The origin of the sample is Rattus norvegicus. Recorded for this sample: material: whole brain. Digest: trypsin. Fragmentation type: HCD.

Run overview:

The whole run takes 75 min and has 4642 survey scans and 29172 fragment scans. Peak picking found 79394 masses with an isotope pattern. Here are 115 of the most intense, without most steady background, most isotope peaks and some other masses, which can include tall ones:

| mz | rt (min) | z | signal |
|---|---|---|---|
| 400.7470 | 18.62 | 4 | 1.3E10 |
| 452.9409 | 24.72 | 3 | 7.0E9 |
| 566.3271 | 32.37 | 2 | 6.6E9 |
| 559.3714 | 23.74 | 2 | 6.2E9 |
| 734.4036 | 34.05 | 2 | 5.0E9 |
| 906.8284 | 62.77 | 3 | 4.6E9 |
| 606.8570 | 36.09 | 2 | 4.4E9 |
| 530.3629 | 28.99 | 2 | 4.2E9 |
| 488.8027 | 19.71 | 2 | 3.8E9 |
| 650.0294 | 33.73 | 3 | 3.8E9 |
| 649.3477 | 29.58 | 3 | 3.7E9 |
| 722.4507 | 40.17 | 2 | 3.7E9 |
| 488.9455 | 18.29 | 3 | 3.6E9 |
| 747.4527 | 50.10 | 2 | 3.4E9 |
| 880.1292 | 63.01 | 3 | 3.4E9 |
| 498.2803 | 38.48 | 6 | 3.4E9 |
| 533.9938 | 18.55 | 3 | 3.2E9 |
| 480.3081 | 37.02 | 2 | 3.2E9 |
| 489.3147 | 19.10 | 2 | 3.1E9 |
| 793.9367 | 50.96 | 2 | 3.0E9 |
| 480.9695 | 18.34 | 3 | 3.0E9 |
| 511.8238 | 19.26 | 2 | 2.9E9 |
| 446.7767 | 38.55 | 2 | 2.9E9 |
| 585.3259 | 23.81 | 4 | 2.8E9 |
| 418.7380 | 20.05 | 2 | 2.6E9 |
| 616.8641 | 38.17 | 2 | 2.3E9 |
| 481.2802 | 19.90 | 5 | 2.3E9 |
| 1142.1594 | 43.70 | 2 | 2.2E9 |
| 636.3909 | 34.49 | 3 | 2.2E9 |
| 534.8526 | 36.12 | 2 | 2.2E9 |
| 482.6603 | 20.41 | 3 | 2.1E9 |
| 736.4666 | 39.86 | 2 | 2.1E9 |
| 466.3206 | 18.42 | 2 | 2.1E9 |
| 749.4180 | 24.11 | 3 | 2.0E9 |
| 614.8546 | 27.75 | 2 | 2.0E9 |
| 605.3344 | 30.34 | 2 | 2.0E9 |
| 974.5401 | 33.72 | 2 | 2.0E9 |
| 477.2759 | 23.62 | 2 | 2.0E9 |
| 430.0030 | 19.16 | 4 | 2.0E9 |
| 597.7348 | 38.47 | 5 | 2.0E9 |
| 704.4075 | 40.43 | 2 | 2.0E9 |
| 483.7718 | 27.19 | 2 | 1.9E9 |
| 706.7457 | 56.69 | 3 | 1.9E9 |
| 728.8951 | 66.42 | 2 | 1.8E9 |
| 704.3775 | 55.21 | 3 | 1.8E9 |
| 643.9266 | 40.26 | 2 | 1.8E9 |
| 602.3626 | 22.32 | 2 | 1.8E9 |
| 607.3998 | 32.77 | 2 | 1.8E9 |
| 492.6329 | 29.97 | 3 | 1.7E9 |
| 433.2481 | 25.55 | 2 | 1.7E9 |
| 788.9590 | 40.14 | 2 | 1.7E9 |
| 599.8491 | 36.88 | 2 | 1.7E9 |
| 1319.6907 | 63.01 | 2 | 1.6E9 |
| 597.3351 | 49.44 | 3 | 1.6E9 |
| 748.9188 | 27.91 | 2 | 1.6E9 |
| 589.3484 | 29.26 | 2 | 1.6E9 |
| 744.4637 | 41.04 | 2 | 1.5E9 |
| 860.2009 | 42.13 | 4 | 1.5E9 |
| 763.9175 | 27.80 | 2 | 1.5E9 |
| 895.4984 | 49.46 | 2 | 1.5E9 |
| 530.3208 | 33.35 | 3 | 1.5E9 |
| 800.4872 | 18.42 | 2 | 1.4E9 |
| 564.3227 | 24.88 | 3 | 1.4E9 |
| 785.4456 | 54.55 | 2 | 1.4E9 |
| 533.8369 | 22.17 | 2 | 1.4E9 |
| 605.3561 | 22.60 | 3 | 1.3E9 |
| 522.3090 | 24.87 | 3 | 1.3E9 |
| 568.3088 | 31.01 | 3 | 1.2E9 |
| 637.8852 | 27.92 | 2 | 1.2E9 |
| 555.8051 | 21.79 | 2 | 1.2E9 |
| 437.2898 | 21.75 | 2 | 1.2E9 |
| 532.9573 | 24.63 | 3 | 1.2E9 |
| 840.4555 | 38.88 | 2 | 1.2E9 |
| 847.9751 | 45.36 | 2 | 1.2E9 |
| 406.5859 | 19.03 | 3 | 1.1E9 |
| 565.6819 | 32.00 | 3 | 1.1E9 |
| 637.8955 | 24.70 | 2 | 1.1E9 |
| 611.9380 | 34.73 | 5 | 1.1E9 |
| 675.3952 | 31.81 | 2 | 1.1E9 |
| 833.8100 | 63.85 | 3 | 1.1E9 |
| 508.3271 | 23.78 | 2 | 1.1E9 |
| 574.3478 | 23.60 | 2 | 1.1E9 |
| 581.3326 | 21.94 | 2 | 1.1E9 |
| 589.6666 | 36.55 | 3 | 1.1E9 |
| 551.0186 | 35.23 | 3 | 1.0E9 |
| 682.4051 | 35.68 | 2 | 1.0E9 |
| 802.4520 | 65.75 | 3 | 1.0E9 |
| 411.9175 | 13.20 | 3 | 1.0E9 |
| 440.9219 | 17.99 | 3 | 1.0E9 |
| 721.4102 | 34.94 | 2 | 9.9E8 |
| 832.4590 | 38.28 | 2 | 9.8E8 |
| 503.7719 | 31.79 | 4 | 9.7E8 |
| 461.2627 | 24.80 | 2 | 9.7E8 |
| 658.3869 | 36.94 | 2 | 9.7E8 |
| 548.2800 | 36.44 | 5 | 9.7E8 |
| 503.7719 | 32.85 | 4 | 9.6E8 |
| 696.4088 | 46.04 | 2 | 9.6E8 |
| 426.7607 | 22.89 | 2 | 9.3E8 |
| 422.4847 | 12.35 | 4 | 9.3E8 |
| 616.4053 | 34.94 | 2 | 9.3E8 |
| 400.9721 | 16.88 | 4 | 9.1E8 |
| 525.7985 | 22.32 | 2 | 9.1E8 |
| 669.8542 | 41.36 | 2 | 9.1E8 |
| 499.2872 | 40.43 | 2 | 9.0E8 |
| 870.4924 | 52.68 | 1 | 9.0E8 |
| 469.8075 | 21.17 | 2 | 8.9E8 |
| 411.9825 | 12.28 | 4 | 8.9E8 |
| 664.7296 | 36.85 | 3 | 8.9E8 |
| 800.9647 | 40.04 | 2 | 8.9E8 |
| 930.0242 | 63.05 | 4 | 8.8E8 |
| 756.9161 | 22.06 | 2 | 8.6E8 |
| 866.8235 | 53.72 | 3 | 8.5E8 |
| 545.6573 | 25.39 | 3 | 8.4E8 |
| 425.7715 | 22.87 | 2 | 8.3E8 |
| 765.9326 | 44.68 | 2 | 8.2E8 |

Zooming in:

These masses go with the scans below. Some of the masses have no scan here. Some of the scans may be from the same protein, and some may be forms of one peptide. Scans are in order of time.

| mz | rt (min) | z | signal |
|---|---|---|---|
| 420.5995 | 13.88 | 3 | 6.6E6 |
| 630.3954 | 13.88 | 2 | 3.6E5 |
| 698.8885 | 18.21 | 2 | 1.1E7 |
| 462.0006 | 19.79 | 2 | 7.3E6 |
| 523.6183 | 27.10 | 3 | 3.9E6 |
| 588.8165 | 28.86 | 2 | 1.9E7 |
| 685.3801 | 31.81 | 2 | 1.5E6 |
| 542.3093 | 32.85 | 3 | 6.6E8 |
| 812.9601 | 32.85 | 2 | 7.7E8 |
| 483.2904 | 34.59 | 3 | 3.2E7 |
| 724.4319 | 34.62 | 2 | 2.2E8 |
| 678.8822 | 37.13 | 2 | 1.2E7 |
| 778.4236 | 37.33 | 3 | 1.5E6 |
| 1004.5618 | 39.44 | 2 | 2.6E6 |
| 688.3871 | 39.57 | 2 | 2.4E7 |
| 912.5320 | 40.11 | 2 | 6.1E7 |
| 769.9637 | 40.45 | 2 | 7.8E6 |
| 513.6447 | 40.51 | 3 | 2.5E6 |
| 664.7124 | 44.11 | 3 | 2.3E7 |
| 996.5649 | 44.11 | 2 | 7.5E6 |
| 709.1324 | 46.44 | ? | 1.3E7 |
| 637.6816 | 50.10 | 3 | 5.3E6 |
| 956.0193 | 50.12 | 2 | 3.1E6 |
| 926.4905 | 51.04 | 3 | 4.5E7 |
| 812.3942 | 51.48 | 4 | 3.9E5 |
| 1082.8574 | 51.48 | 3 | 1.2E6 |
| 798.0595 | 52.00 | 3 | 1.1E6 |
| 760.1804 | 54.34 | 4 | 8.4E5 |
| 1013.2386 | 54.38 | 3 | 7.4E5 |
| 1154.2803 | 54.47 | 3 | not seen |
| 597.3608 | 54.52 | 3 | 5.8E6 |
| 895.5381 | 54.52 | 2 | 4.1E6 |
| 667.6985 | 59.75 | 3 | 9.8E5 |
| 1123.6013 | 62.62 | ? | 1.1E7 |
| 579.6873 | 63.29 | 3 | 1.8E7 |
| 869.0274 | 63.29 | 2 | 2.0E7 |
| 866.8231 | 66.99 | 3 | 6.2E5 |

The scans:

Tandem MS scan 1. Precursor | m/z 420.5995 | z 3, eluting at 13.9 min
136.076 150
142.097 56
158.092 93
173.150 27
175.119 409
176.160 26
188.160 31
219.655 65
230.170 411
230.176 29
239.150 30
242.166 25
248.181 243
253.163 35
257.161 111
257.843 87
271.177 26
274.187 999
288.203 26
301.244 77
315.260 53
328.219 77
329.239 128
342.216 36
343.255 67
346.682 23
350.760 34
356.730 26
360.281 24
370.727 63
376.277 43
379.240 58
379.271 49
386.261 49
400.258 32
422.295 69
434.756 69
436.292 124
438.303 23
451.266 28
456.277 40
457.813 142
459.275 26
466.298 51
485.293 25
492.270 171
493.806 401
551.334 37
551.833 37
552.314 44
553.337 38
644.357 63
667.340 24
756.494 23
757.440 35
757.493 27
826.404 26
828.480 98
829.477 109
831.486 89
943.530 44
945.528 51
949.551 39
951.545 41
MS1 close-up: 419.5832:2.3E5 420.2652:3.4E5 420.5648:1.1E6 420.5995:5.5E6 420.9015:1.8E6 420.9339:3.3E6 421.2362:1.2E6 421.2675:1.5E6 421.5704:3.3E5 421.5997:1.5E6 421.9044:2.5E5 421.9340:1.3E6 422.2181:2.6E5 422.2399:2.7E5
Possible sequences: {"(tmt)-LK(tmt)GNDVR": "fairly confident"}
Ion assignments: y2+ (274.19), whole tag (230.17), y1+ (175.12), b5++ (493.81), b4++ (436.29), y2-NH3+ (257.16), y1-NH3+ (158.09), b1+ (343.26), int(K(tmt)GND) (644.36), a1+ (315.26), b3++ (379.27), b2++ (350.76), y6++ (459.28), b5-NH3++ (485.29)

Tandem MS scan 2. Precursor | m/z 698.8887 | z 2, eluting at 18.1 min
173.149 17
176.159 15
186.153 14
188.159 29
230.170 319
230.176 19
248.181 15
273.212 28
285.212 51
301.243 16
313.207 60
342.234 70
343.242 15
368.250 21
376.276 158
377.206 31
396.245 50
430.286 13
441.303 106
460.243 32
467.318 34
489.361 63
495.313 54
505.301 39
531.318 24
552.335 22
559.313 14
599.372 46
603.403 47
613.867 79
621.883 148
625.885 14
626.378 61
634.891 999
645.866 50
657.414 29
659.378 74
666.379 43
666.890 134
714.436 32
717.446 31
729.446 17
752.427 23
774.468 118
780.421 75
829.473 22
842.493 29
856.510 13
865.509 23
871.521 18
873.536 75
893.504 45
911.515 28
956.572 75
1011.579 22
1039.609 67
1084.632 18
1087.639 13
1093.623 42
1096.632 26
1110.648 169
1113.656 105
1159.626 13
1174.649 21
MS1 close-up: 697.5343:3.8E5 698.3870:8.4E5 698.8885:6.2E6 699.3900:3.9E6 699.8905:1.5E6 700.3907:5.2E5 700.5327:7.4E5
Possible sequences: {"(tmt)-M(ox)M(ox)VGNNLK(tmt)": "fairly confident"}
Ion assignments: whole tag (230.17), y1+ (376.28), p-CH4SO++ (666.89), y5+ (774.47), y7-CH4SO+ (956.57), y6+ (873.54), y2+ (489.36), y3+ (603.40), b2-CH4SO+ (460.24), b1+ (377.21), y4+ (717.45), b3-CH4SO+ (559.31), y6-NH3+ (856.51)

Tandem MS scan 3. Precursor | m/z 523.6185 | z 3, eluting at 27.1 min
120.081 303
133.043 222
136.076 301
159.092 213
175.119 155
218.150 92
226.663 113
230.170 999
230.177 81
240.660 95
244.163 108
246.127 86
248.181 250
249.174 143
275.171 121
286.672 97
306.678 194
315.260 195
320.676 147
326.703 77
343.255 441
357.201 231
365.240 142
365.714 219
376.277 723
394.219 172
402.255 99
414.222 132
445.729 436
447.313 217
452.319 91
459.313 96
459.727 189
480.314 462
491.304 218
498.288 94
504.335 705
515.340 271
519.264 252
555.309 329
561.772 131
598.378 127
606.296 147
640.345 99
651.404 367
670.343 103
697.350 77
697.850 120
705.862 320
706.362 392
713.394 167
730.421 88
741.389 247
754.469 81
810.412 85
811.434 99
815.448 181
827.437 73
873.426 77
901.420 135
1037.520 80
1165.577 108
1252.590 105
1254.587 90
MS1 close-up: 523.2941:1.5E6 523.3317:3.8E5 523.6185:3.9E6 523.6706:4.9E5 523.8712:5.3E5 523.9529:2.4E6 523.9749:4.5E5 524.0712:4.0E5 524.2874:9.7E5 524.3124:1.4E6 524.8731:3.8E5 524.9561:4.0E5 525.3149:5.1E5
Possible sequences: {"(tmt)-REGWC(cam)FGAK(tmt)": "confident"}
Ion assignments: whole tag (230.17), y1+ (376.28), y3+ (504.34), y4+ (651.40), b3-NH3+ (555.31), F immonium (120.08), b4-NH3+ (741.39), C(cam) immonium (133.04), y2+ (447.31), W immonium (159.09), b5++ (459.73), b5-NH3+ (901.42), b7++ (561.77), y8-H2O+ (1165.58), y5+ (811.43), b3++ (286.67), b2-NH3+ (498.29)

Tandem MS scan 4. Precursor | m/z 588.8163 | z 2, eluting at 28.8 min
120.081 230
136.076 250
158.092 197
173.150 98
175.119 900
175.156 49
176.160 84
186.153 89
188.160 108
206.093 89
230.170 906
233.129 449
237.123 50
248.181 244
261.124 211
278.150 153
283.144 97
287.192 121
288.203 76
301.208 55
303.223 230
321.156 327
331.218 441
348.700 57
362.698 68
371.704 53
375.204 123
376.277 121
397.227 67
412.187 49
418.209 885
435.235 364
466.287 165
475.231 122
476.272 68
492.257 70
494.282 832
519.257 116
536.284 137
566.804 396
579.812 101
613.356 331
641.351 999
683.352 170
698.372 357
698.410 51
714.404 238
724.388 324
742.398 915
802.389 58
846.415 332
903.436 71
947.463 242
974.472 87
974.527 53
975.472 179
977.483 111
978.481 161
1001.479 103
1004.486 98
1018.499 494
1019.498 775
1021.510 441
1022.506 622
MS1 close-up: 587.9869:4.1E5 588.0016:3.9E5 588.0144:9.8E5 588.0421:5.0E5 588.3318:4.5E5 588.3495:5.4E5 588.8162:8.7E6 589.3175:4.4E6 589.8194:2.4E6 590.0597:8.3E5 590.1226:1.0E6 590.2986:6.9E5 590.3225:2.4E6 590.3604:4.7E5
Possible sequences: {"(tmt)-TYFTPYR": "confident"}
Ion assignments: b3+ (641.35), b4+ (742.40), whole tag (230.17), y1+ (175.12), y3-NH3+ (418.21), b2+ (494.28), int(PY-CO) (233.13), b1+ (331.22), y3+ (435.24), y6+ (846.42), a3+ (613.36), y2-NH3+ (321.16), b4-H2O+ (724.39), Y immonium (136.08), a4+ (714.40), a1+ (303.22), F immonium (120.08), int(PY) (261.12), y1-NH3+ (158.09), y5+ (683.35), a2+ (466.29), y4+ (536.28), y4-NH3+ (519.26), p-H2O++ (579.81), b2-H2O+ (476.27), int(YFT) (412.19)

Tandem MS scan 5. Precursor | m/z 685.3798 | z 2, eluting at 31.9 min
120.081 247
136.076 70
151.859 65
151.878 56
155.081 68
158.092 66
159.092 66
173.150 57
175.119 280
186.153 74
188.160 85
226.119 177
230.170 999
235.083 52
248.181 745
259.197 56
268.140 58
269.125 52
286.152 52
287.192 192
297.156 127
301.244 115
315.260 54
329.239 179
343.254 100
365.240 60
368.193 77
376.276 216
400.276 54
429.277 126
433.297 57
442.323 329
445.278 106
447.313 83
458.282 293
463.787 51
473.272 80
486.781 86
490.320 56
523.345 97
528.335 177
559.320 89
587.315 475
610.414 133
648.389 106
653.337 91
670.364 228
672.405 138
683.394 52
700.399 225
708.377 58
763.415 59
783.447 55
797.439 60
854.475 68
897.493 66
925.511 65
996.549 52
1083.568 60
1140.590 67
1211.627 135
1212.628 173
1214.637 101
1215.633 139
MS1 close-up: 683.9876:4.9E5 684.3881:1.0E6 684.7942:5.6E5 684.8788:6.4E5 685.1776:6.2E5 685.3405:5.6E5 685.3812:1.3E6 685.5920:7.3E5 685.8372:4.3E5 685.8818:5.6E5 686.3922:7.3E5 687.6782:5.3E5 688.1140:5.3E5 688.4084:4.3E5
Possible sequences: {"(tmt)-GWNLPGAAAQR": "confident"}
Ion assignments: whole tag (230.17), b3+ (587.32), y1+ (175.12), y7+ (670.36), b4+ (700.40), b1+ (287.19), int(PGA) (226.12), a4+ (672.41), int(PGAA) (297.16), a2+ (445.28), y7-NH3+ (653.34), a3+ (559.32), b2+ (473.27), int(PGAAA) (368.19), b6+ (854.48), W immonium (159.09), y1-NH3+ (158.09), y9+ (897.49), b7+ (925.51), y10+ (1083.57), a1+ (259.20), y8+ (783.45), y2-NH3+ (286.15), b8+ (996.55)

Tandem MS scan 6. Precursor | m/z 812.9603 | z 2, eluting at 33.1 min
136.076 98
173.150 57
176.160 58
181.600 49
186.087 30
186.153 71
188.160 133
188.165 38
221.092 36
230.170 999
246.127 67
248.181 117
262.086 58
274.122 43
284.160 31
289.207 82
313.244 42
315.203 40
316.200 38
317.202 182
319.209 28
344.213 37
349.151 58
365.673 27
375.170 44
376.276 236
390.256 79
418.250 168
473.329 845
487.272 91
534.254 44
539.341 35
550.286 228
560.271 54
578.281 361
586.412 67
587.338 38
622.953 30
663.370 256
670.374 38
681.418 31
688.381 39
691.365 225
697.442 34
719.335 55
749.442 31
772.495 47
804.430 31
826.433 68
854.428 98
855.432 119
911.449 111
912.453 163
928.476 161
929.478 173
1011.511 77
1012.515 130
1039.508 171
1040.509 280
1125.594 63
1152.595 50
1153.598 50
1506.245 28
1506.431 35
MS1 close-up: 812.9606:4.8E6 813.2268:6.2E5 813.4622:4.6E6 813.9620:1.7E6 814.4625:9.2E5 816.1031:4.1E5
Possible sequences: {"(tmt)-STC(cam)LYGQLPK(tmt)": "confident"}
Ion assignments: whole tag (230.17), y2+ (473.33), b3+ (578.28), a4+ (663.37), y1+ (376.28), a3+ (550.29), b4+ (691.37), b1+ (317.20), b7+ (1039.51), b2+ (418.25), b6+ (911.45), b5+ (854.43), Y immonium (136.08), a1+ (289.21), a2+ (390.26), a7+ (1011.51), a5+ (826.43), y3+ (586.41), int(C(cam)L-CO) (246.13), int(YGQ) (349.15), int(TC(cam)) (262.09), b3-H2O+ (560.27), b8+ iso1 (1153.60), b8+ (1152.60), int(TC(cam)L) (375.17), int(C(cam)L) (274.12), int(YG) (221.09), y4-NH3+ (697.44), int(GQ) (186.09)

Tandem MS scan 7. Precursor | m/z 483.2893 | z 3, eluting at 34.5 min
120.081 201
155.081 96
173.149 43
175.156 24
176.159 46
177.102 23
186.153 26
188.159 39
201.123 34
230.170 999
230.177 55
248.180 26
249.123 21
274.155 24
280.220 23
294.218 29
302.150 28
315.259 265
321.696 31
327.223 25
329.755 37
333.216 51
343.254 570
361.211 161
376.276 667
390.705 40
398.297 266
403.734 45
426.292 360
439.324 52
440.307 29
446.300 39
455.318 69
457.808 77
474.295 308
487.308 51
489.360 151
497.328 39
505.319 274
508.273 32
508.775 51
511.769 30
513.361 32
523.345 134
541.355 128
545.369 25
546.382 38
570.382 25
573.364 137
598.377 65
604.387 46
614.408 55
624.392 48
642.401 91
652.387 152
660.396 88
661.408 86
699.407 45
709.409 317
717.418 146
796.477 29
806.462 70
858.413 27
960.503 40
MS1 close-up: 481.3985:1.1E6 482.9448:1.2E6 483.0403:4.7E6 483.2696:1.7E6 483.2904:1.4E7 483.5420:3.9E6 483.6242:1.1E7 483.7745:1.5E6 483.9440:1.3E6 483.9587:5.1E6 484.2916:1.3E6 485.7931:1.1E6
Possible sequences: {"(tmt)-IPTTPGFEK(tmt)": "confident"}
Ion assignments: whole tag (230.17), y1+ (376.28), b1+ (343.25), y4+ (709.41), y2+ (505.32), a1+ (315.26), F immonium (120.08), y3+ (652.39), b3-H2O+ (523.35), b3+ (541.36), int(PG) (155.08), b4+ (642.40), y5+ (806.46), a4+ (614.41), y2-H2O+ (487.31), b4-H2O+ (624.39), y5++ (403.73), a3+ (513.36), b2+ (440.31), b6+ (796.48), int(PGF) (302.15)

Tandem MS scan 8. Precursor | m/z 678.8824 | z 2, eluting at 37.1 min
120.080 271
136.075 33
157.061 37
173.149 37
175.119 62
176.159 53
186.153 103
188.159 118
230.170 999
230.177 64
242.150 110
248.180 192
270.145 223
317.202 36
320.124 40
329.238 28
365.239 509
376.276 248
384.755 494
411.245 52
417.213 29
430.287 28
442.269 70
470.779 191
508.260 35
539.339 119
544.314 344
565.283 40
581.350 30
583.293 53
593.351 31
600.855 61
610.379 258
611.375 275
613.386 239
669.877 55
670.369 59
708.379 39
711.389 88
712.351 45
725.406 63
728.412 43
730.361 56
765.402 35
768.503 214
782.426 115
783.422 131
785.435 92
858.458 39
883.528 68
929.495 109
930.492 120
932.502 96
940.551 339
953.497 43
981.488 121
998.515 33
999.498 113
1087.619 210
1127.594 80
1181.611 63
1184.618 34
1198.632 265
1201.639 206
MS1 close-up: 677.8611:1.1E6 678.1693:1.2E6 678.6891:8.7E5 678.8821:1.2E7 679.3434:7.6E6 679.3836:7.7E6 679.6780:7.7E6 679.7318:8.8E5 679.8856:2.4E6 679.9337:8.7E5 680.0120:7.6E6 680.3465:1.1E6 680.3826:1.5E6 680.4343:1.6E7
Possible sequences: {"(tmt)-SLYDSWK(tmt)": "fairly confident"}
Ion assignments: whole tag (230.17), y1+ (376.28), b6+ (981.49), p-NH3++ (670.37), p-H2O++ (669.88), a6+ (953.50), b4+ (708.38), b1+ (317.20), Y immonium (136.08), b3+ (593.35), b2+ (430.29)

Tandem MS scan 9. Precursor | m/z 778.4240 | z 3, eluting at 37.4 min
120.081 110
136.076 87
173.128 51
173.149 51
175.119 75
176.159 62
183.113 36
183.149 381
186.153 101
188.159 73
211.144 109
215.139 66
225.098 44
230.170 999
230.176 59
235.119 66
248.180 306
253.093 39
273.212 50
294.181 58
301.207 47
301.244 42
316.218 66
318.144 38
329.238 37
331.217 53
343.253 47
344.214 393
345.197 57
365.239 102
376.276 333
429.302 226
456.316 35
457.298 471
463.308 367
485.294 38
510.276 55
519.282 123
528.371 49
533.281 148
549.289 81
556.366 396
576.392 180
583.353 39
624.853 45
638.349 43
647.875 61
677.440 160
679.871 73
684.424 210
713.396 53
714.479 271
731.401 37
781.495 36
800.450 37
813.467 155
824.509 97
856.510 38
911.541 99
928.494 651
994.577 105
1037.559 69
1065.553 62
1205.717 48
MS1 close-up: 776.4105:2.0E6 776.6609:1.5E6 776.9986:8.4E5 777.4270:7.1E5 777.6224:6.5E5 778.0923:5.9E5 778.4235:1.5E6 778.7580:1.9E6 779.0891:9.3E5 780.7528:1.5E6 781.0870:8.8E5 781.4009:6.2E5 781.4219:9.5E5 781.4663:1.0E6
Possible sequences: {"(tmt)-NIVQEDHPIM(ox)SFTISK(tmt)": "confident"}
Ion assignments: whole tag (230.17), b6+ (928.49), b2+ (457.30), b3+ (556.37), b1+ (344.21), int(PI-CO) (183.15), y2+ (463.31), y1+ (376.28), a2+ (429.30), b4+ (684.42), y3+ (576.39), y4+ (677.44), b5+ (813.47), b7++ (533.28), F immonium (120.08), int(PI) (211.14), y7-CH4SO+ (994.58), y6+ (911.54), y5+ (824.51), a7+ (1037.56), int(TI) (215.14), int(HP) (235.12), a1+ (316.22), b7+ (1065.55), a3+ (528.37), int(DH-CO) (225.10), b9++ (638.35), int(DH) (253.09)

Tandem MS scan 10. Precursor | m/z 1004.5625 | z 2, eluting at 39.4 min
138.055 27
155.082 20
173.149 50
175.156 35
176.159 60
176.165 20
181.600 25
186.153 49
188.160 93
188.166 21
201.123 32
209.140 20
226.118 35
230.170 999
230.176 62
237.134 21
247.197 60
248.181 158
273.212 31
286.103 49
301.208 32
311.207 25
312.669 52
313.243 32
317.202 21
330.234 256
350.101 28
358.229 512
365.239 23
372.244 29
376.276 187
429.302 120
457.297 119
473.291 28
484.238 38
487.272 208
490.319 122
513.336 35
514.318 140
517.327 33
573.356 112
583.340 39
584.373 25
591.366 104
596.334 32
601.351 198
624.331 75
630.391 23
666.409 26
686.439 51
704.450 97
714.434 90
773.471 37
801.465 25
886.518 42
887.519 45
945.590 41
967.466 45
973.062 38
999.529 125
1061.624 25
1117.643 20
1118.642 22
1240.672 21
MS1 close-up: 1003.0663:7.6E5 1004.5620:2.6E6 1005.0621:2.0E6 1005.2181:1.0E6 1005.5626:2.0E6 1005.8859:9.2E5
Possible sequences: {"(tmt)-QVGSISM(ox)DLQLTNK(tmt)": "confident"}
Ion assignments: whole tag (230.17), b1+ (358.23), a1+ (330.23), b4+ (601.35), y1+ (376.28), b3+ (514.32), b8-CH4SO+ (999.53), y2+ (490.32), a2+ (429.30), b2+ (457.30), y3-H2O+ (573.36), y3+ (591.37), y4+ (704.45), b5+ (714.43), y4-H2O+ (686.44), y6+ (945.59), b4-H2O+ (583.34), a6+ (773.47), int(SI) (201.12), int(SM(ox)D) (350.10), y2-NH3+ (473.29), b6+ (801.47), b10-CH4SO+ (1240.67)

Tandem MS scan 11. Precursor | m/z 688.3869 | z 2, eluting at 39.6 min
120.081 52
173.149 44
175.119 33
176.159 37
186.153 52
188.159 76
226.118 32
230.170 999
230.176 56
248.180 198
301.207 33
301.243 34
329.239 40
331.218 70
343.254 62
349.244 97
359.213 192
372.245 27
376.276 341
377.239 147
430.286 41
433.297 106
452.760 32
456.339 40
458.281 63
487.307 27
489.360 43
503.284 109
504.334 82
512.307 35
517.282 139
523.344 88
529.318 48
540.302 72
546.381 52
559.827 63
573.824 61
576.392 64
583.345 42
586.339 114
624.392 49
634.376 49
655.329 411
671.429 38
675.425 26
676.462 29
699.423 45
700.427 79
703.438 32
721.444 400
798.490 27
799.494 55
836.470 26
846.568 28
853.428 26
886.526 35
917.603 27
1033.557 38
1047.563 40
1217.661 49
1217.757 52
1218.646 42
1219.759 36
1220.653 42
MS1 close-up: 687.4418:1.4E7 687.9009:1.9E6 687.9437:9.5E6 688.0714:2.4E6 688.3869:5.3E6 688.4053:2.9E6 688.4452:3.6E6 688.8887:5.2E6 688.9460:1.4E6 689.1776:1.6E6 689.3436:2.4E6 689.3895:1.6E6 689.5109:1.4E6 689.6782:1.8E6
Possible sequences: {"(tmt)-FYDPTFK(tmt)": "confident"}
Ion assignments: whole tag (230.17), b3+ (655.33), y4+ (721.44), y1+ (376.28), b1+ (377.24), a1+ (349.24), y2+ (523.34), b2+ (540.30), F immonium (120.08), y3+ (624.39), a2+ (512.31), y4-H2O+ (703.44), y5+ (836.47), b5+ (853.43)
Another precursor seems to contribute: (tmt)-EVAGLVSLK(tmt), 2+, precursor 687.44. Ions: b2+ (458.28), y2+ (489.36), b3+ (529.32), y3+ (576.39), b4+ (586.34), b5+ (699.42), b6+ (798.49)

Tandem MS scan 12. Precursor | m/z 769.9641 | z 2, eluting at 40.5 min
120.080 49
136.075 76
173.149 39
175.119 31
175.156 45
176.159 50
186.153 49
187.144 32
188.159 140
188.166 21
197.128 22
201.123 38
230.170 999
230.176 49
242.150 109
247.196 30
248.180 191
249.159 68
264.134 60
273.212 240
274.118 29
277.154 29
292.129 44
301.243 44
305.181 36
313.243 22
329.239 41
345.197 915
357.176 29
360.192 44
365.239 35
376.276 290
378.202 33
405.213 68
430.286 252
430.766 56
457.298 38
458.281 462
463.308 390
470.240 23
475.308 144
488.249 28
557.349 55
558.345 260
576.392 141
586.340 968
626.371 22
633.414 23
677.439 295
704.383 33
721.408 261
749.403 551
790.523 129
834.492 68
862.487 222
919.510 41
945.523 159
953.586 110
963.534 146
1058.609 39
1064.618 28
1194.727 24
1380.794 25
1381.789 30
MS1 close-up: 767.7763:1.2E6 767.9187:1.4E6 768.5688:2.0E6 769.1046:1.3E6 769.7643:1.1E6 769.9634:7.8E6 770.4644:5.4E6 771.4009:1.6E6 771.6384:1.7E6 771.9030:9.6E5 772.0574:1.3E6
Possible sequences: {"(tmt)-DLQYITISK(tmt)": "confident"}
Ion assignments: whole tag (230.17), b3+ (586.34), b1+ (345.20), b4+ (749.40), b2+ (458.28), y2+ (463.31), y4+ (677.44), y1+ (376.28), a4+ (721.41), a3+ (558.35), a2+ (430.29), b5+ (862.49), b6-H2O+ (945.52), b6+ (963.53), y3+ (576.39), y5+ (790.52), y6+ (953.59), int(LQ) (242.15), Y immonium (136.08), int(LQY) (405.21), int(YI-CO) (249.16), a5+ (834.49), int(QY-CO) (264.13), int(YIT-H2O) (360.19), int(QY) (292.13), b7-H2O+ (1058.61), int(IS) (201.12), int(YIT) (378.20), int(YI) (277.15), y7-NH3+ (1064.62), y8+ (1194.73)

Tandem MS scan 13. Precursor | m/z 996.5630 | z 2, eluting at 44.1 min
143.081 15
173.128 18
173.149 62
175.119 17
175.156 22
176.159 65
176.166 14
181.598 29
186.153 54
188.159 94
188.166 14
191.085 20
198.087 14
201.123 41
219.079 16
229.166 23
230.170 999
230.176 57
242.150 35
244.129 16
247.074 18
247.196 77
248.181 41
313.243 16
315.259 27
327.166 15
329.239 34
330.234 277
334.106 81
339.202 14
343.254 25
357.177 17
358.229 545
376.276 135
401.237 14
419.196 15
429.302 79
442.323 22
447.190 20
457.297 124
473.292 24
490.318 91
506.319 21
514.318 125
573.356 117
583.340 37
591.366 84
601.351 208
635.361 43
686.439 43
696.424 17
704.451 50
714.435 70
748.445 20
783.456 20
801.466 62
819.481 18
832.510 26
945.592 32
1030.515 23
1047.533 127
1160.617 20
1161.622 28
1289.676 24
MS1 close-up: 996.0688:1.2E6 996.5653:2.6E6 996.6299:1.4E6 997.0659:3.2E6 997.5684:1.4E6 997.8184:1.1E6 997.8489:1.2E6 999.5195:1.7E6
Compared with scan 10, the neutral mass is about 16.00 Da lighter. The peaks in common include that scan's b4+, b5+, b6+, y1+, y2+, y3+, y4+ and y6+.
Possible sequences: {"(tmt)-QVGSISMDLQLTNK(tmt)": "confident"}
Ion assignments: whole tag (230.17), b1+ (358.23), a1+ (330.23), b4+ (601.35), y1+ (376.28), b8+ (1047.53), b3+ (514.32), b2+ (457.30), y3-H2O+ (573.36), y2+ (490.32), y3+ (591.37), int(SMD) (334.11), a2+ (429.30), b5+ (714.44), b6+ (801.47), y4+ (704.45), y4-H2O+ (686.44), int(SI) (201.12), b4-H2O+ (583.34), int(LQ) (242.15), y6+ (945.59), b9+ iso1 (1161.62), y5+ (832.51), y2-NH3+ (473.29), b8-NH3+ (1030.52), b6-H2O+ (783.46), int(ISMD) (447.19), b9+ (1160.62), int(SM-CO) (191.09), int(SI-CO) (173.13), int(MD) (247.07), int(DLQ) (357.18), b5-H2O+ (696.42), int(VGS) (244.13), int(SM) (219.08), int(SISM) (419.20)

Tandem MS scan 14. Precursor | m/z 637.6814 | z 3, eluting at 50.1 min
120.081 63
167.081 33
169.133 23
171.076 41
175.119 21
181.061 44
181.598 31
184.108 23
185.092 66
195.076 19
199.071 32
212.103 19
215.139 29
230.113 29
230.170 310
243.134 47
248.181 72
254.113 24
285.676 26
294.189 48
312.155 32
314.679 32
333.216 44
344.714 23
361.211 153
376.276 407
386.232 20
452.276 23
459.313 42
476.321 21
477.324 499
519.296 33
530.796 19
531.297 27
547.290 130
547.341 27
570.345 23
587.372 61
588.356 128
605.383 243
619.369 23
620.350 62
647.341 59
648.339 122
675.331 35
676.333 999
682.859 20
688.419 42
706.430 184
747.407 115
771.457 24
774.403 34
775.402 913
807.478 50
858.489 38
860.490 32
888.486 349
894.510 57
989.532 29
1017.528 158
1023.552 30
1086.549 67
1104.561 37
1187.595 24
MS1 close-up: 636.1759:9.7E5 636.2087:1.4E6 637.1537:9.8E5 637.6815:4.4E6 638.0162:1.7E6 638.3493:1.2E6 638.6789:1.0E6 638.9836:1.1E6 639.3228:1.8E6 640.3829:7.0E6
Possible sequences: {"(tmt)-MWEVLESTTQTK(tmt)": "confident"}
Ion assignments: b3+ (676.33), b4+ (775.40), y2+ (477.32), y1+ (376.28), b5+ (888.49), whole tag (230.17), y3+ (605.38), y4+ (706.43), b6+ (1017.53), b1+ (361.21), b2+ (547.29), y3-NH3+ (588.36), a3+ (648.34), a4+ (747.41), b7-H2O+ (1086.55), y3-H2O+ (587.37), y6+ (894.51), y5+ (807.48), y3-H2O++ (294.19), int(LE) (243.13), a1+ (333.22), y4-H2O+ (688.42), y2-H2O+ (459.31), b7+ (1104.56), a2+ (519.30), a5+ (860.49), y7+ (1023.55), int(TQ) (230.11), int(LE-CO) (215.14), a6+ (989.53), b8-H2O+ (1187.60), y4-H2O++ (344.71), int(TQ-H2O) (212.10)

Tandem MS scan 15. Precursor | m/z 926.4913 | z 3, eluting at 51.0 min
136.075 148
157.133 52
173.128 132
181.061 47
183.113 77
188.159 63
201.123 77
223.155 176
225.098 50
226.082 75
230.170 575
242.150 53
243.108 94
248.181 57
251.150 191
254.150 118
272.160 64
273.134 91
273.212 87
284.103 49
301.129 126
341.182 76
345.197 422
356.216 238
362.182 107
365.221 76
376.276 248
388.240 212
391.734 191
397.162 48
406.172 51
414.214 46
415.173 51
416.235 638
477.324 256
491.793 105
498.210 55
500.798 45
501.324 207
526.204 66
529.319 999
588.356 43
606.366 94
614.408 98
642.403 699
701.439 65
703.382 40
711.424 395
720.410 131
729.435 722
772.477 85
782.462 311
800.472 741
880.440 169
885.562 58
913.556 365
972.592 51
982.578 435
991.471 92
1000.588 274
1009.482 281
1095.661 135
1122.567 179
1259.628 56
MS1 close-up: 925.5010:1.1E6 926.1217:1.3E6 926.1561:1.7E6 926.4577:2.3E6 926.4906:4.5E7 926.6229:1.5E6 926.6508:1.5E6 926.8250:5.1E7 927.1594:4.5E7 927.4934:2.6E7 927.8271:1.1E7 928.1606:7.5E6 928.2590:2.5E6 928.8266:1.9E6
Possible sequences: {"(tmt)-DALLSALSIQNYHLEC(cam)NETK(tmt)": "confident"}
Ion assignments: b3+ (529.32), b6+ (800.47), b5+ (729.44), b4+ (642.40), b2+ (416.24), whole tag (230.17), b8-H2O+ (982.58), b1+ (345.20), b5-H2O+ (711.42), b7+ (913.56), b6-H2O+ (782.46), y6+ (1009.48), b8+ (1000.59), y2+ (477.32), y1+ (376.28), a2+ (388.24), a3+ (501.32), int(HL) (251.15), y7+ (1122.57), int(HL-CO) (223.16), y5+ (880.44), Y immonium (136.08), b9-H2O+ (1095.66), int(LS-CO) (173.13), y4+ (720.41), int(YH) (301.13), int(LSA-H2O) (254.15), a4+ (614.41), int(QN) (243.11), y3+ (606.37), y6-H2O+ (991.47), int(YH-CO) (273.13), a6+ (772.48), int(LS-H2O) (183.11), int(LS) (201.12), a5+ (701.44), int(LSA) (272.16), a7+ (885.56), y8+ (1259.63), int(IQ) (242.15), a8+ (972.59), int(QNY) (406.17), int(NYH) (415.17), int(YHL) (414.21), y3-H2O+ (588.36), y4-NH3+ (703.38)

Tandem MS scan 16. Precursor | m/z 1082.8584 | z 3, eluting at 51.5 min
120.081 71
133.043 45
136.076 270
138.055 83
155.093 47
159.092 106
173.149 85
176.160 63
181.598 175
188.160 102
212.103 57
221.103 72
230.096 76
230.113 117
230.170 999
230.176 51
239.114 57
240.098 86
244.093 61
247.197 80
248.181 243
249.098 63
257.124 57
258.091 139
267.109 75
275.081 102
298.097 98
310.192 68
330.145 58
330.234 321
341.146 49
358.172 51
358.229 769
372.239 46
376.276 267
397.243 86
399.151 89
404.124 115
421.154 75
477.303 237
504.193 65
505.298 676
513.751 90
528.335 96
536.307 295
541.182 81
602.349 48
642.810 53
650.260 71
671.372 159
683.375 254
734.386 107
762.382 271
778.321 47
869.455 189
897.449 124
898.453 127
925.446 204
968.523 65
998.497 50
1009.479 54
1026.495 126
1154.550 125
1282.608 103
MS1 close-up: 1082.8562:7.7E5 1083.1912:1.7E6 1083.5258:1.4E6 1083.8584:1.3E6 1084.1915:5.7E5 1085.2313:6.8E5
Possible sequences: {"(tmt)-QFPC(cam)YTQQILTEHC(cam)NEVWFC(cam)K(tmt)": "confident"}
Ion assignments: whole tag (230.17), b1+ (358.23), b2+ (505.30), a1+ (330.23), y2+ (536.31), b4+ (762.38), Y immonium (136.08), y1+ (376.28), y3+ (683.38), a2+ (477.30), b5+ (925.45), y4+ (869.46), int(PC(cam)) (258.09), a5+ iso1 (898.45), b6+ (1026.50), b7+ (1154.55), a5+ (897.45), int(TQ) (230.11), int(C(cam)NE) (404.12), a4+ (734.39), W immonium (159.09), b8+ (1282.61), int(C(cam)N) (275.08), int(HC(cam)) (298.10), int(EHC(cam)N) (541.18), int(PC(cam)-CO) (230.10), int(EH) (267.11), int(PC(cam)Y) (421.15), int(PC(cam)YTQ) (650.26), F immonium (120.08), y5+ (968.52), int(EH-H2O) (249.10), int(NE) (244.09), int(EH-CO) (239.11), int(TQ-H2O) (212.10), int(QQ) (257.12), int(TQQ) (358.17), a6+ (998.50), b3+ (602.35), int(PC(cam)YTQQ) (778.32), C(cam) immonium (133.04)

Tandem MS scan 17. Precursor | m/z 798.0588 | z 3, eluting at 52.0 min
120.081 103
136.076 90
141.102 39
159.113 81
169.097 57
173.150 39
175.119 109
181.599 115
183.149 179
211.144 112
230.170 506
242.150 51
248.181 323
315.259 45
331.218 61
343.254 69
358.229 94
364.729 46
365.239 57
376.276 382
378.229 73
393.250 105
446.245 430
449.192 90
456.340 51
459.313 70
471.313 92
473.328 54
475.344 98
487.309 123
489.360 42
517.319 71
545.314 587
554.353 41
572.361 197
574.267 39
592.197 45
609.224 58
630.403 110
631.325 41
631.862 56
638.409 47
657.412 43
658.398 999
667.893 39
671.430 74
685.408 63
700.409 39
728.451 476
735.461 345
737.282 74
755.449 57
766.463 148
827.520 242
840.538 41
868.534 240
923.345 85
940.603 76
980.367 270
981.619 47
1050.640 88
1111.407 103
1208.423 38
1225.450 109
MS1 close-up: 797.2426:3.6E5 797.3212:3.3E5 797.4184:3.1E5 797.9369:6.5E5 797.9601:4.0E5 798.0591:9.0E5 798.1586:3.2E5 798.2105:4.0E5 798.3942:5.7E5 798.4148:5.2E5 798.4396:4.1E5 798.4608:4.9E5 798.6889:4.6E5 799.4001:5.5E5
Possible sequences: {"(tmt)-TDVIPLLSVNMGGEQC(cam)GGC(cam)R": "confident"}
Ion assignments: b4+ (658.40), b3+ (545.31), whole tag (230.17), b2+ (446.25), y9+ (980.37), b6+ (868.53), int(IP-CO) (183.15), int(IP) (211.14), a4+ (630.40), y1+ (175.12), y11+ (1225.45), y10+ (1111.41), y4+ (449.19), b8-H2O+ (1050.64), y8+ (923.35), y6+ (737.28), a3+ (517.32), b1+ (331.22), y5+ (609.22), b5+ (755.45), b7+ (981.62), y5-NH3+ (592.20), a6+ (840.54), y11-NH3+ (1208.42)

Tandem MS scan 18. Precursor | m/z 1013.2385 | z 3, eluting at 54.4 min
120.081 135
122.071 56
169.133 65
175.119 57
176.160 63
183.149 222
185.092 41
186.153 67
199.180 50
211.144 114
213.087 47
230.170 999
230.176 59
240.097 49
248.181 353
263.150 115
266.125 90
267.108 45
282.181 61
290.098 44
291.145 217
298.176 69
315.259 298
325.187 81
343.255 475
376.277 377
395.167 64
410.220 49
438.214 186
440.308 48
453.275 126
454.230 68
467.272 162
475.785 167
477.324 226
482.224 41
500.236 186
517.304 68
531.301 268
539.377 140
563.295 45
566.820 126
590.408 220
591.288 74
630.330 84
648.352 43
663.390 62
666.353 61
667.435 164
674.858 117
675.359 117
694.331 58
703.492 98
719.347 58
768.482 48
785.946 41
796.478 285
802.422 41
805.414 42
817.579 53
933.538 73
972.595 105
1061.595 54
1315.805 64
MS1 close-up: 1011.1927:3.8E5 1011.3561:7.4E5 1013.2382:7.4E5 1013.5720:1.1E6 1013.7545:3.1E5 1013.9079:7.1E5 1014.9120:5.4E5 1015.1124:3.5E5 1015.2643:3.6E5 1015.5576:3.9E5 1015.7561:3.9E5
Possible sequences: {"(tmt)-IPVQEHQATDFNLPLSSDIILTK(tmt)": "confident"}
Ion assignments: whole tag (230.17), b1+ (343.26), y1+ (376.28), a1+ (315.26), b5+ (796.48), b7++ (531.30), y2+ (477.32), int(LP-CO) (183.15), y3+ (590.41), int(PLSSD) (500.24), int(HQAT) (438.21), b4+ (667.44), b6++ (467.27), b3+ (539.38), F immonium (120.08), b8++ (566.82), b10++ iso1 (675.36), b10++ (674.86), int(LP) (211.14), y4+ (703.49), int(HQ) (266.13), int(PVQ) (325.19), int(PVQEH) (591.29), b6+ (933.54), int(PLS) (298.18), int(PVQE) (454.23), int(QEH) (395.17), y10+ (1315.81), int(PVQEHQ) (719.35), b7+ (1061.60), b2+ (440.31), a5+ (768.48), int(EH) (267.11), int(SSD) (290.10), b12++ (805.41)

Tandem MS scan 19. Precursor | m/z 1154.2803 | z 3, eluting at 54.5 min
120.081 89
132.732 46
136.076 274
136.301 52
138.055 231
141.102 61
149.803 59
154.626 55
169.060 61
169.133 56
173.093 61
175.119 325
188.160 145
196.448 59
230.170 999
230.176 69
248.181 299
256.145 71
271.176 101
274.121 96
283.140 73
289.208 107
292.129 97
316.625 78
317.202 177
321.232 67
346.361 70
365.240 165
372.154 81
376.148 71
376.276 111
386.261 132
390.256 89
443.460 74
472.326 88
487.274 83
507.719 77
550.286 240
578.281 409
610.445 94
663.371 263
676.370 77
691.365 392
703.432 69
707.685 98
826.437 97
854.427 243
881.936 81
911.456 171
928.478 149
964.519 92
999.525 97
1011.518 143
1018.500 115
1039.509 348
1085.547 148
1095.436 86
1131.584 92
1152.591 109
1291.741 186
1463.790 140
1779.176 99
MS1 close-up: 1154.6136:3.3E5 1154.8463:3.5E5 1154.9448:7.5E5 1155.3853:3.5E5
Relative to scan 6, the neutral mass is about 1835.91 Da heavier. Shared peaks include scan 6's b1+, b3+, b4+, b5+, b6+, b7+ and b8+.
Possible sequences: {"(tmt)-STC(cam)LYGQLPK(tmt)FEDGDLTLYQSNAILR": "fairly confident"}
Ion assignments: whole tag (230.17), b3+ (578.28), b4+ (691.37), b7+ (1039.51), y1+ (175.12), Y immonium (136.08), a4+ (663.37), b5+ (854.43), a3+ (550.29), y11+ (1291.74), b1+ (317.20), b6+ (911.46), b15++ (1085.55), a7+ (1011.52), y13+ (1463.79), b8+ (1152.59), a1+ (289.21), y2-NH3+ (271.18), int(YQ) (292.13), a5+ (826.44), b13++ (999.53), int(C(cam)L) (274.12), y8+ (964.52), a2+ (390.26), F immonium (120.08), y4+ (472.33)

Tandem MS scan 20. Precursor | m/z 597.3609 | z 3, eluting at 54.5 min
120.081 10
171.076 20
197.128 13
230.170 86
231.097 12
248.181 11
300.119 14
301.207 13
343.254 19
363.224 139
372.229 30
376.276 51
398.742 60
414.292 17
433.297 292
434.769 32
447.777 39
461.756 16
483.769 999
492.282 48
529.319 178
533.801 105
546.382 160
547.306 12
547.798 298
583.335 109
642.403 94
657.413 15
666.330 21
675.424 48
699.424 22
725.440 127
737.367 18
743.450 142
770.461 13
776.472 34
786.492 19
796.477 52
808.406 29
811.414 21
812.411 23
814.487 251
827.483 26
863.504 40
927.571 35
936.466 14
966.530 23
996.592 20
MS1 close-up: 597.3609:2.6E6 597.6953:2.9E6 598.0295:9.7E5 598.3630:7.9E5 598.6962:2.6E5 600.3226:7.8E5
Possible sequences: {"(tmt)-LADITAISTELGK(tmt)": "confident"}
Ion assignments: y2+ (433.30), b6+ (814.49), b3+ (529.32), y3+ (546.38), b5+ (743.45), b5-H2O+ (725.44), b4+ (642.40), whole tag (230.17), b6-H2O+ (796.48), y1+ (376.28), y4+ (675.42), y6+ (863.50), b7+ (927.57), y5+ (776.47), b8-H2O+ (996.59), b1+ (343.25), a6+ (786.49), b2+ (414.29), y4-H2O+ (657.41), int(TE) (231.10)

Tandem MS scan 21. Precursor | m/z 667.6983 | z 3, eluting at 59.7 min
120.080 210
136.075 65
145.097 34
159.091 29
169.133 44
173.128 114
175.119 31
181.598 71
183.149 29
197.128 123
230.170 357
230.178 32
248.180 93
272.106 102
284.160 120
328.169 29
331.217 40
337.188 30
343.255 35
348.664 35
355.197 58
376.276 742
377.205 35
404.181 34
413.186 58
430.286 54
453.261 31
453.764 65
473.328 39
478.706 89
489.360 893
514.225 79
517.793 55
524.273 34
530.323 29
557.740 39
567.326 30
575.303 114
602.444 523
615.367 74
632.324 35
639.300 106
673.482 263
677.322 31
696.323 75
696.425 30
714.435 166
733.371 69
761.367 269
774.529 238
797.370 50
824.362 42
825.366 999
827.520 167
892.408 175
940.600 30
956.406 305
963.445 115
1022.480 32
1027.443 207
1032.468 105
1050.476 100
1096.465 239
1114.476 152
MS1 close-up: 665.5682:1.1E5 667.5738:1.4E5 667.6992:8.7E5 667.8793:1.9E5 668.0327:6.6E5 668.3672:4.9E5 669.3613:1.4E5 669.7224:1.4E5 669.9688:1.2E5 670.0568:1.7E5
Possible sequences: {"(tmt)-M(ox)FDGEMASLTAILK(tmt)": "confident"}
Ion assignments: b5+ (825.37), y2+ (489.36), y1+ (376.28), y3+ (602.44), whole tag (230.17), b6+ (956.41), b5-CH4SO+ (761.37), y4+ (673.48), b8-H2O+ (1096.47), y5+ (774.53), F immonium (120.08), b7+ (1027.44), b6-CH4SO+ (892.41), b8+ (1114.48), b7-CH4SO+ (963.45), b3-CH4SO+ (575.30), b3+ (639.30), b8-CH4SO+ (1050.48), b4+ (696.32), a5+ (797.37), b4-CH4SO+ (632.32), b1+ (377.21), b2+ (524.27)

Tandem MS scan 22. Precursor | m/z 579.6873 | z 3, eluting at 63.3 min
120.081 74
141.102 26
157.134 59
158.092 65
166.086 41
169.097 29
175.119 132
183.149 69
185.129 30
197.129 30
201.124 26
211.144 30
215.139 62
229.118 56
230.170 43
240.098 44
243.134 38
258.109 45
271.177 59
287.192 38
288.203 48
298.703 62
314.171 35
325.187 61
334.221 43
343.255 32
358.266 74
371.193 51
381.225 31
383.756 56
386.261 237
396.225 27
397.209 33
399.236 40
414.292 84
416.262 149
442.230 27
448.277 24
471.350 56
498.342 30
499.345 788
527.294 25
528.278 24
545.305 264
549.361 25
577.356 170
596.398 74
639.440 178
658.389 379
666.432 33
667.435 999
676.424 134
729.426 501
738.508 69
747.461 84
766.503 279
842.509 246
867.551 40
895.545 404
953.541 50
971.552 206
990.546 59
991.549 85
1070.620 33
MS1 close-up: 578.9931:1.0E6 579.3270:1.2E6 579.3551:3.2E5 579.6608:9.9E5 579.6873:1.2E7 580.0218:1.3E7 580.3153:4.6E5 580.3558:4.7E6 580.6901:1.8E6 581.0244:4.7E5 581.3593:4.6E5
Possible sequences: {"(tmt)-GVLPAVELAIEQIR": "confident"}
Ion assignments: b5+ (667.44), b3+ (499.35), y6+ (729.43), b7+ (895.55), y5+ (658.39), b6+ (766.50), y4+ (545.31), y7+ (842.51), b2+ (386.26), y8+ (971.55), a5+ (639.44), y3+ (416.26), y1+ (175.12), b4+ (596.40), a2+ (358.27), a6+ (738.51), int(LP-CO) (183.15), y1-NH3+ (158.09), int(EL-CO) (215.14), int(LA-CO) (157.13), y2-NH3+ (271.18), int(VE) (229.12), a3+ (471.35), int(IEQ) (371.19), y8-H2O+ (953.54), y2+ (288.20), int(EQ) (258.11), int(EQ-H2O) (240.10), whole tag (230.17), y3-NH3+ (399.24), a7+ (867.55), b1+ (287.19), int(EL) (243.13), int(ELA) (314.17), int(PAVE) (397.21), y9+ (1070.62), int(LA) (185.13), int(LP) (211.14), int(PA) (169.10), int(AIEQ) (442.23), int(VE-CO) (201.12), int(PA-CO) (141.10), y4-H2O+ (527.29), y4-NH3+ (528.28)

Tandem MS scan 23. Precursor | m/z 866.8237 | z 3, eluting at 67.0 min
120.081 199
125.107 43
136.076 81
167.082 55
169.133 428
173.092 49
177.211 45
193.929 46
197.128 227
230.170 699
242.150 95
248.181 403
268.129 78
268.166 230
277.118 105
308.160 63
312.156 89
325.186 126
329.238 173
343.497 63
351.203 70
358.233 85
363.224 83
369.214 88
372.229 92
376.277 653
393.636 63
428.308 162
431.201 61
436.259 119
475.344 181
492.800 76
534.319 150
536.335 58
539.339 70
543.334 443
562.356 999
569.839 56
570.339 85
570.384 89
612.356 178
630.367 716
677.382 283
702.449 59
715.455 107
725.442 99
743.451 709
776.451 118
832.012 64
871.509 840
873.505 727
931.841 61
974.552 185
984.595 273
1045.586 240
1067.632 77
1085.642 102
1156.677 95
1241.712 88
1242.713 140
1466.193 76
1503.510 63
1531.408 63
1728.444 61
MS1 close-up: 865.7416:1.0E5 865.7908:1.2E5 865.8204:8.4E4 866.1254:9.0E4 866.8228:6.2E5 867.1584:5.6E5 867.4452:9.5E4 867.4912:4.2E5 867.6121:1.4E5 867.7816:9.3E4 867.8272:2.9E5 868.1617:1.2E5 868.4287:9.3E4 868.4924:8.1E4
Possible sequences: {"(tmt)-VVDSLQLTASNPVATPVDWK(tmt)": "confident"}
Ion assignments: y2+ (562.36), b6+ (871.51), y5+ (873.51), b4+ (630.37), b5+ (743.45), whole tag (230.17), y1+ (376.28), b3+ (543.33), int(PV-CO) (169.13), y3+ (677.38), b7+ (984.60), y7+ (1045.59), int(PVA) (268.17), int(PV) (197.13), y6+ (974.55), b4-H2O+ (612.36), b1+ (329.24), b2+ (428.31), y4+ (776.45), a5+ (715.46), b8+ (1085.64), b5-H2O+ (725.44), int(LQ) (242.15), b9+ (1156.68), int(PVD) (312.16), y9+ (1241.71), int(PVAT) (369.21), b8-H2O+ (1067.63), int(TA) (173.09)

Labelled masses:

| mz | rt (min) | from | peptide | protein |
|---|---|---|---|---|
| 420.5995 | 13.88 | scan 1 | (tmt)-LK(tmt)GNDVR | Gabbr2 |
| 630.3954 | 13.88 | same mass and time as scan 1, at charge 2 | (tmt)-LK(tmt)GNDVR | Gabbr2 |
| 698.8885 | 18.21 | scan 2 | (tmt)-M(ox)M(ox)VGNNLK(tmt) | Ppp3r1 (or a close relative) |
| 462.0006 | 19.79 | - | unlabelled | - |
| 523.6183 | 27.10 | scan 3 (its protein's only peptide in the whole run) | (tmt)-REGWC(cam)FGAK(tmt) | Prodh (rests on one peptide) |
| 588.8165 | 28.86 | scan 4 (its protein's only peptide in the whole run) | (tmt)-TYFTPYR | Lynx1 (rests on one peptide) |
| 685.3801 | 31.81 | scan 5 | (tmt)-GWNLPGAAAQR | a variant or close relative of Folh1 |
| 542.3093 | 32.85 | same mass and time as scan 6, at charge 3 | (tmt)-STC(cam)LYGQLPK(tmt) | Gstp1 |
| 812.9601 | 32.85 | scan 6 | (tmt)-STC(cam)LYGQLPK(tmt) | Gstp1 |
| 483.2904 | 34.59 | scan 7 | (tmt)-IPTTPGFEK(tmt) | Fn3krp |
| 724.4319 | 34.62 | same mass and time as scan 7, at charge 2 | (tmt)-IPTTPGFEK(tmt) | Fn3krp |
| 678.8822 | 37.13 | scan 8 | (tmt)-SLYDSWK(tmt) | Folh1 |
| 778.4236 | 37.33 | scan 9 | (tmt)-NIVQEDHPIM(ox)SFTISK(tmt) | Wdr26 |
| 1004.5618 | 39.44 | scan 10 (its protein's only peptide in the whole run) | (tmt)-QVGSISM(ox)DLQLTNK(tmt) | Ap1b1 (rests on one peptide) |
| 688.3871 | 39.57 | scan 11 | (tmt)-FYDPTFK(tmt) | Folh1 |
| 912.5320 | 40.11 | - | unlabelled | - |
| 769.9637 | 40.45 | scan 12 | (tmt)-DLQYITISK(tmt) | Afdn |
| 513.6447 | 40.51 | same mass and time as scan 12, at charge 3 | (tmt)-DLQYITISK(tmt) | Afdn |
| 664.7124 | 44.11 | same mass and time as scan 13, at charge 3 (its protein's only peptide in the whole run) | (tmt)-QVGSISMDLQLTNK(tmt) | Ap1b1 (rests on one peptide) |
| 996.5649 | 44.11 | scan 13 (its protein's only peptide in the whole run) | (tmt)-QVGSISMDLQLTNK(tmt) | Ap1b1 (rests on one peptide) |
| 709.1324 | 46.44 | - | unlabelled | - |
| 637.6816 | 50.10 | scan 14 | (tmt)-MWEVLESTTQTK(tmt) | Sptbn1 |
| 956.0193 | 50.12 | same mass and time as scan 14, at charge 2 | (tmt)-MWEVLESTTQTK(tmt) | Sptbn1 |
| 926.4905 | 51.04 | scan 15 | (tmt)-DALLSALSIQNYHLEC(cam)NETK(tmt) | Sptbn1 |
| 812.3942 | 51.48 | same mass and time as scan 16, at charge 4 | (tmt)-QFPC(cam)YTQQILTEHC(cam)NEVWFC(cam)K(tmt) | Wdr26 |
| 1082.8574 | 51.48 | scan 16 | (tmt)-QFPC(cam)YTQQILTEHC(cam)NEVWFC(cam)K(tmt) | Wdr26 |
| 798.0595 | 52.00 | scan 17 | (tmt)-TDVIPLLSVNMGGEQC(cam)GGC(cam)R | Plekhm2 |
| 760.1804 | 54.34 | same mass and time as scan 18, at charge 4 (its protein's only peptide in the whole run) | (tmt)-IPVQEHQATDFNLPLSSDIILTK(tmt) | Lyst (rests on one peptide) |
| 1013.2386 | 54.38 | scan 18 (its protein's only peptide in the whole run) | (tmt)-IPVQEHQATDFNLPLSSDIILTK(tmt) | Lyst (rests on one peptide) |
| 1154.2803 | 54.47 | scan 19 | (tmt)-STC(cam)LYGQLPK(tmt)FEDGDLTLYQSNAILR | Gstp1 |
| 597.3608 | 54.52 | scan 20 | (tmt)-LADITAISTELGK(tmt) | Plekhm2 |
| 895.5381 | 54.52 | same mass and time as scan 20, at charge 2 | (tmt)-LADITAISTELGK(tmt) | Plekhm2 |
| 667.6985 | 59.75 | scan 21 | (tmt)-M(ox)FDGEMASLTAILK(tmt) | Fn3krp |
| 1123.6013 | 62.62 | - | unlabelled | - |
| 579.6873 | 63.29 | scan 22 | (tmt)-GVLPAVELAIEQIR | Gabbr2 |
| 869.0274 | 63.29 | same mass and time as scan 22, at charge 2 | (tmt)-GVLPAVELAIEQIR | Gabbr2 |
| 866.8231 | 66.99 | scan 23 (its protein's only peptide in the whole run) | (tmt)-VVDSLQLTASNPVATPVDWK(tmt) | Prdx6 (rests on one peptide) |

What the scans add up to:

- Scans 1 and 22: 2 peptides of Gamma-aminobutyric acid type B receptor subunit 2 (Gabbr2, O88871). These scans cover residues 75-88 and 242-248 of its 940 residues.
- Scans 5, 8 and 11: 3 peptides of Glutamate carboxypeptidase 2 (Folh1, P70627) or of its close relatives.
- Scans 6 and 19: 2 peptides of Glutathione S-transferase P (Gstp1, P04906). These scans cover residues 46-71 of its 210 residues.
- Scans 7 and 21: 2 peptides of protein-ribulosamine 3-kinase (Fn3krp, F7F739). These scans cover residues 577-590 and 793-801 of its 835 residues.
- Scans 9 and 16: 2 peptides of WD repeat-containing protein 26 (Wdr26, F1LTR1). These scans cover residues 195-215 and 374-389 of its 514 residues.
- Scans 14 and 15: 2 peptides of Spectrin beta chain (Sptbn1, A6JQC5). These scans cover residues 949-968 and 1361-1372 of its 2363 residues.
- Scans 17 and 20: 2 peptides of Pleckstrin homology domain-containing family M member 2 (Plekhm2, D4A932). These scans cover residues 823-842 and 930-942 of its 1031 residues.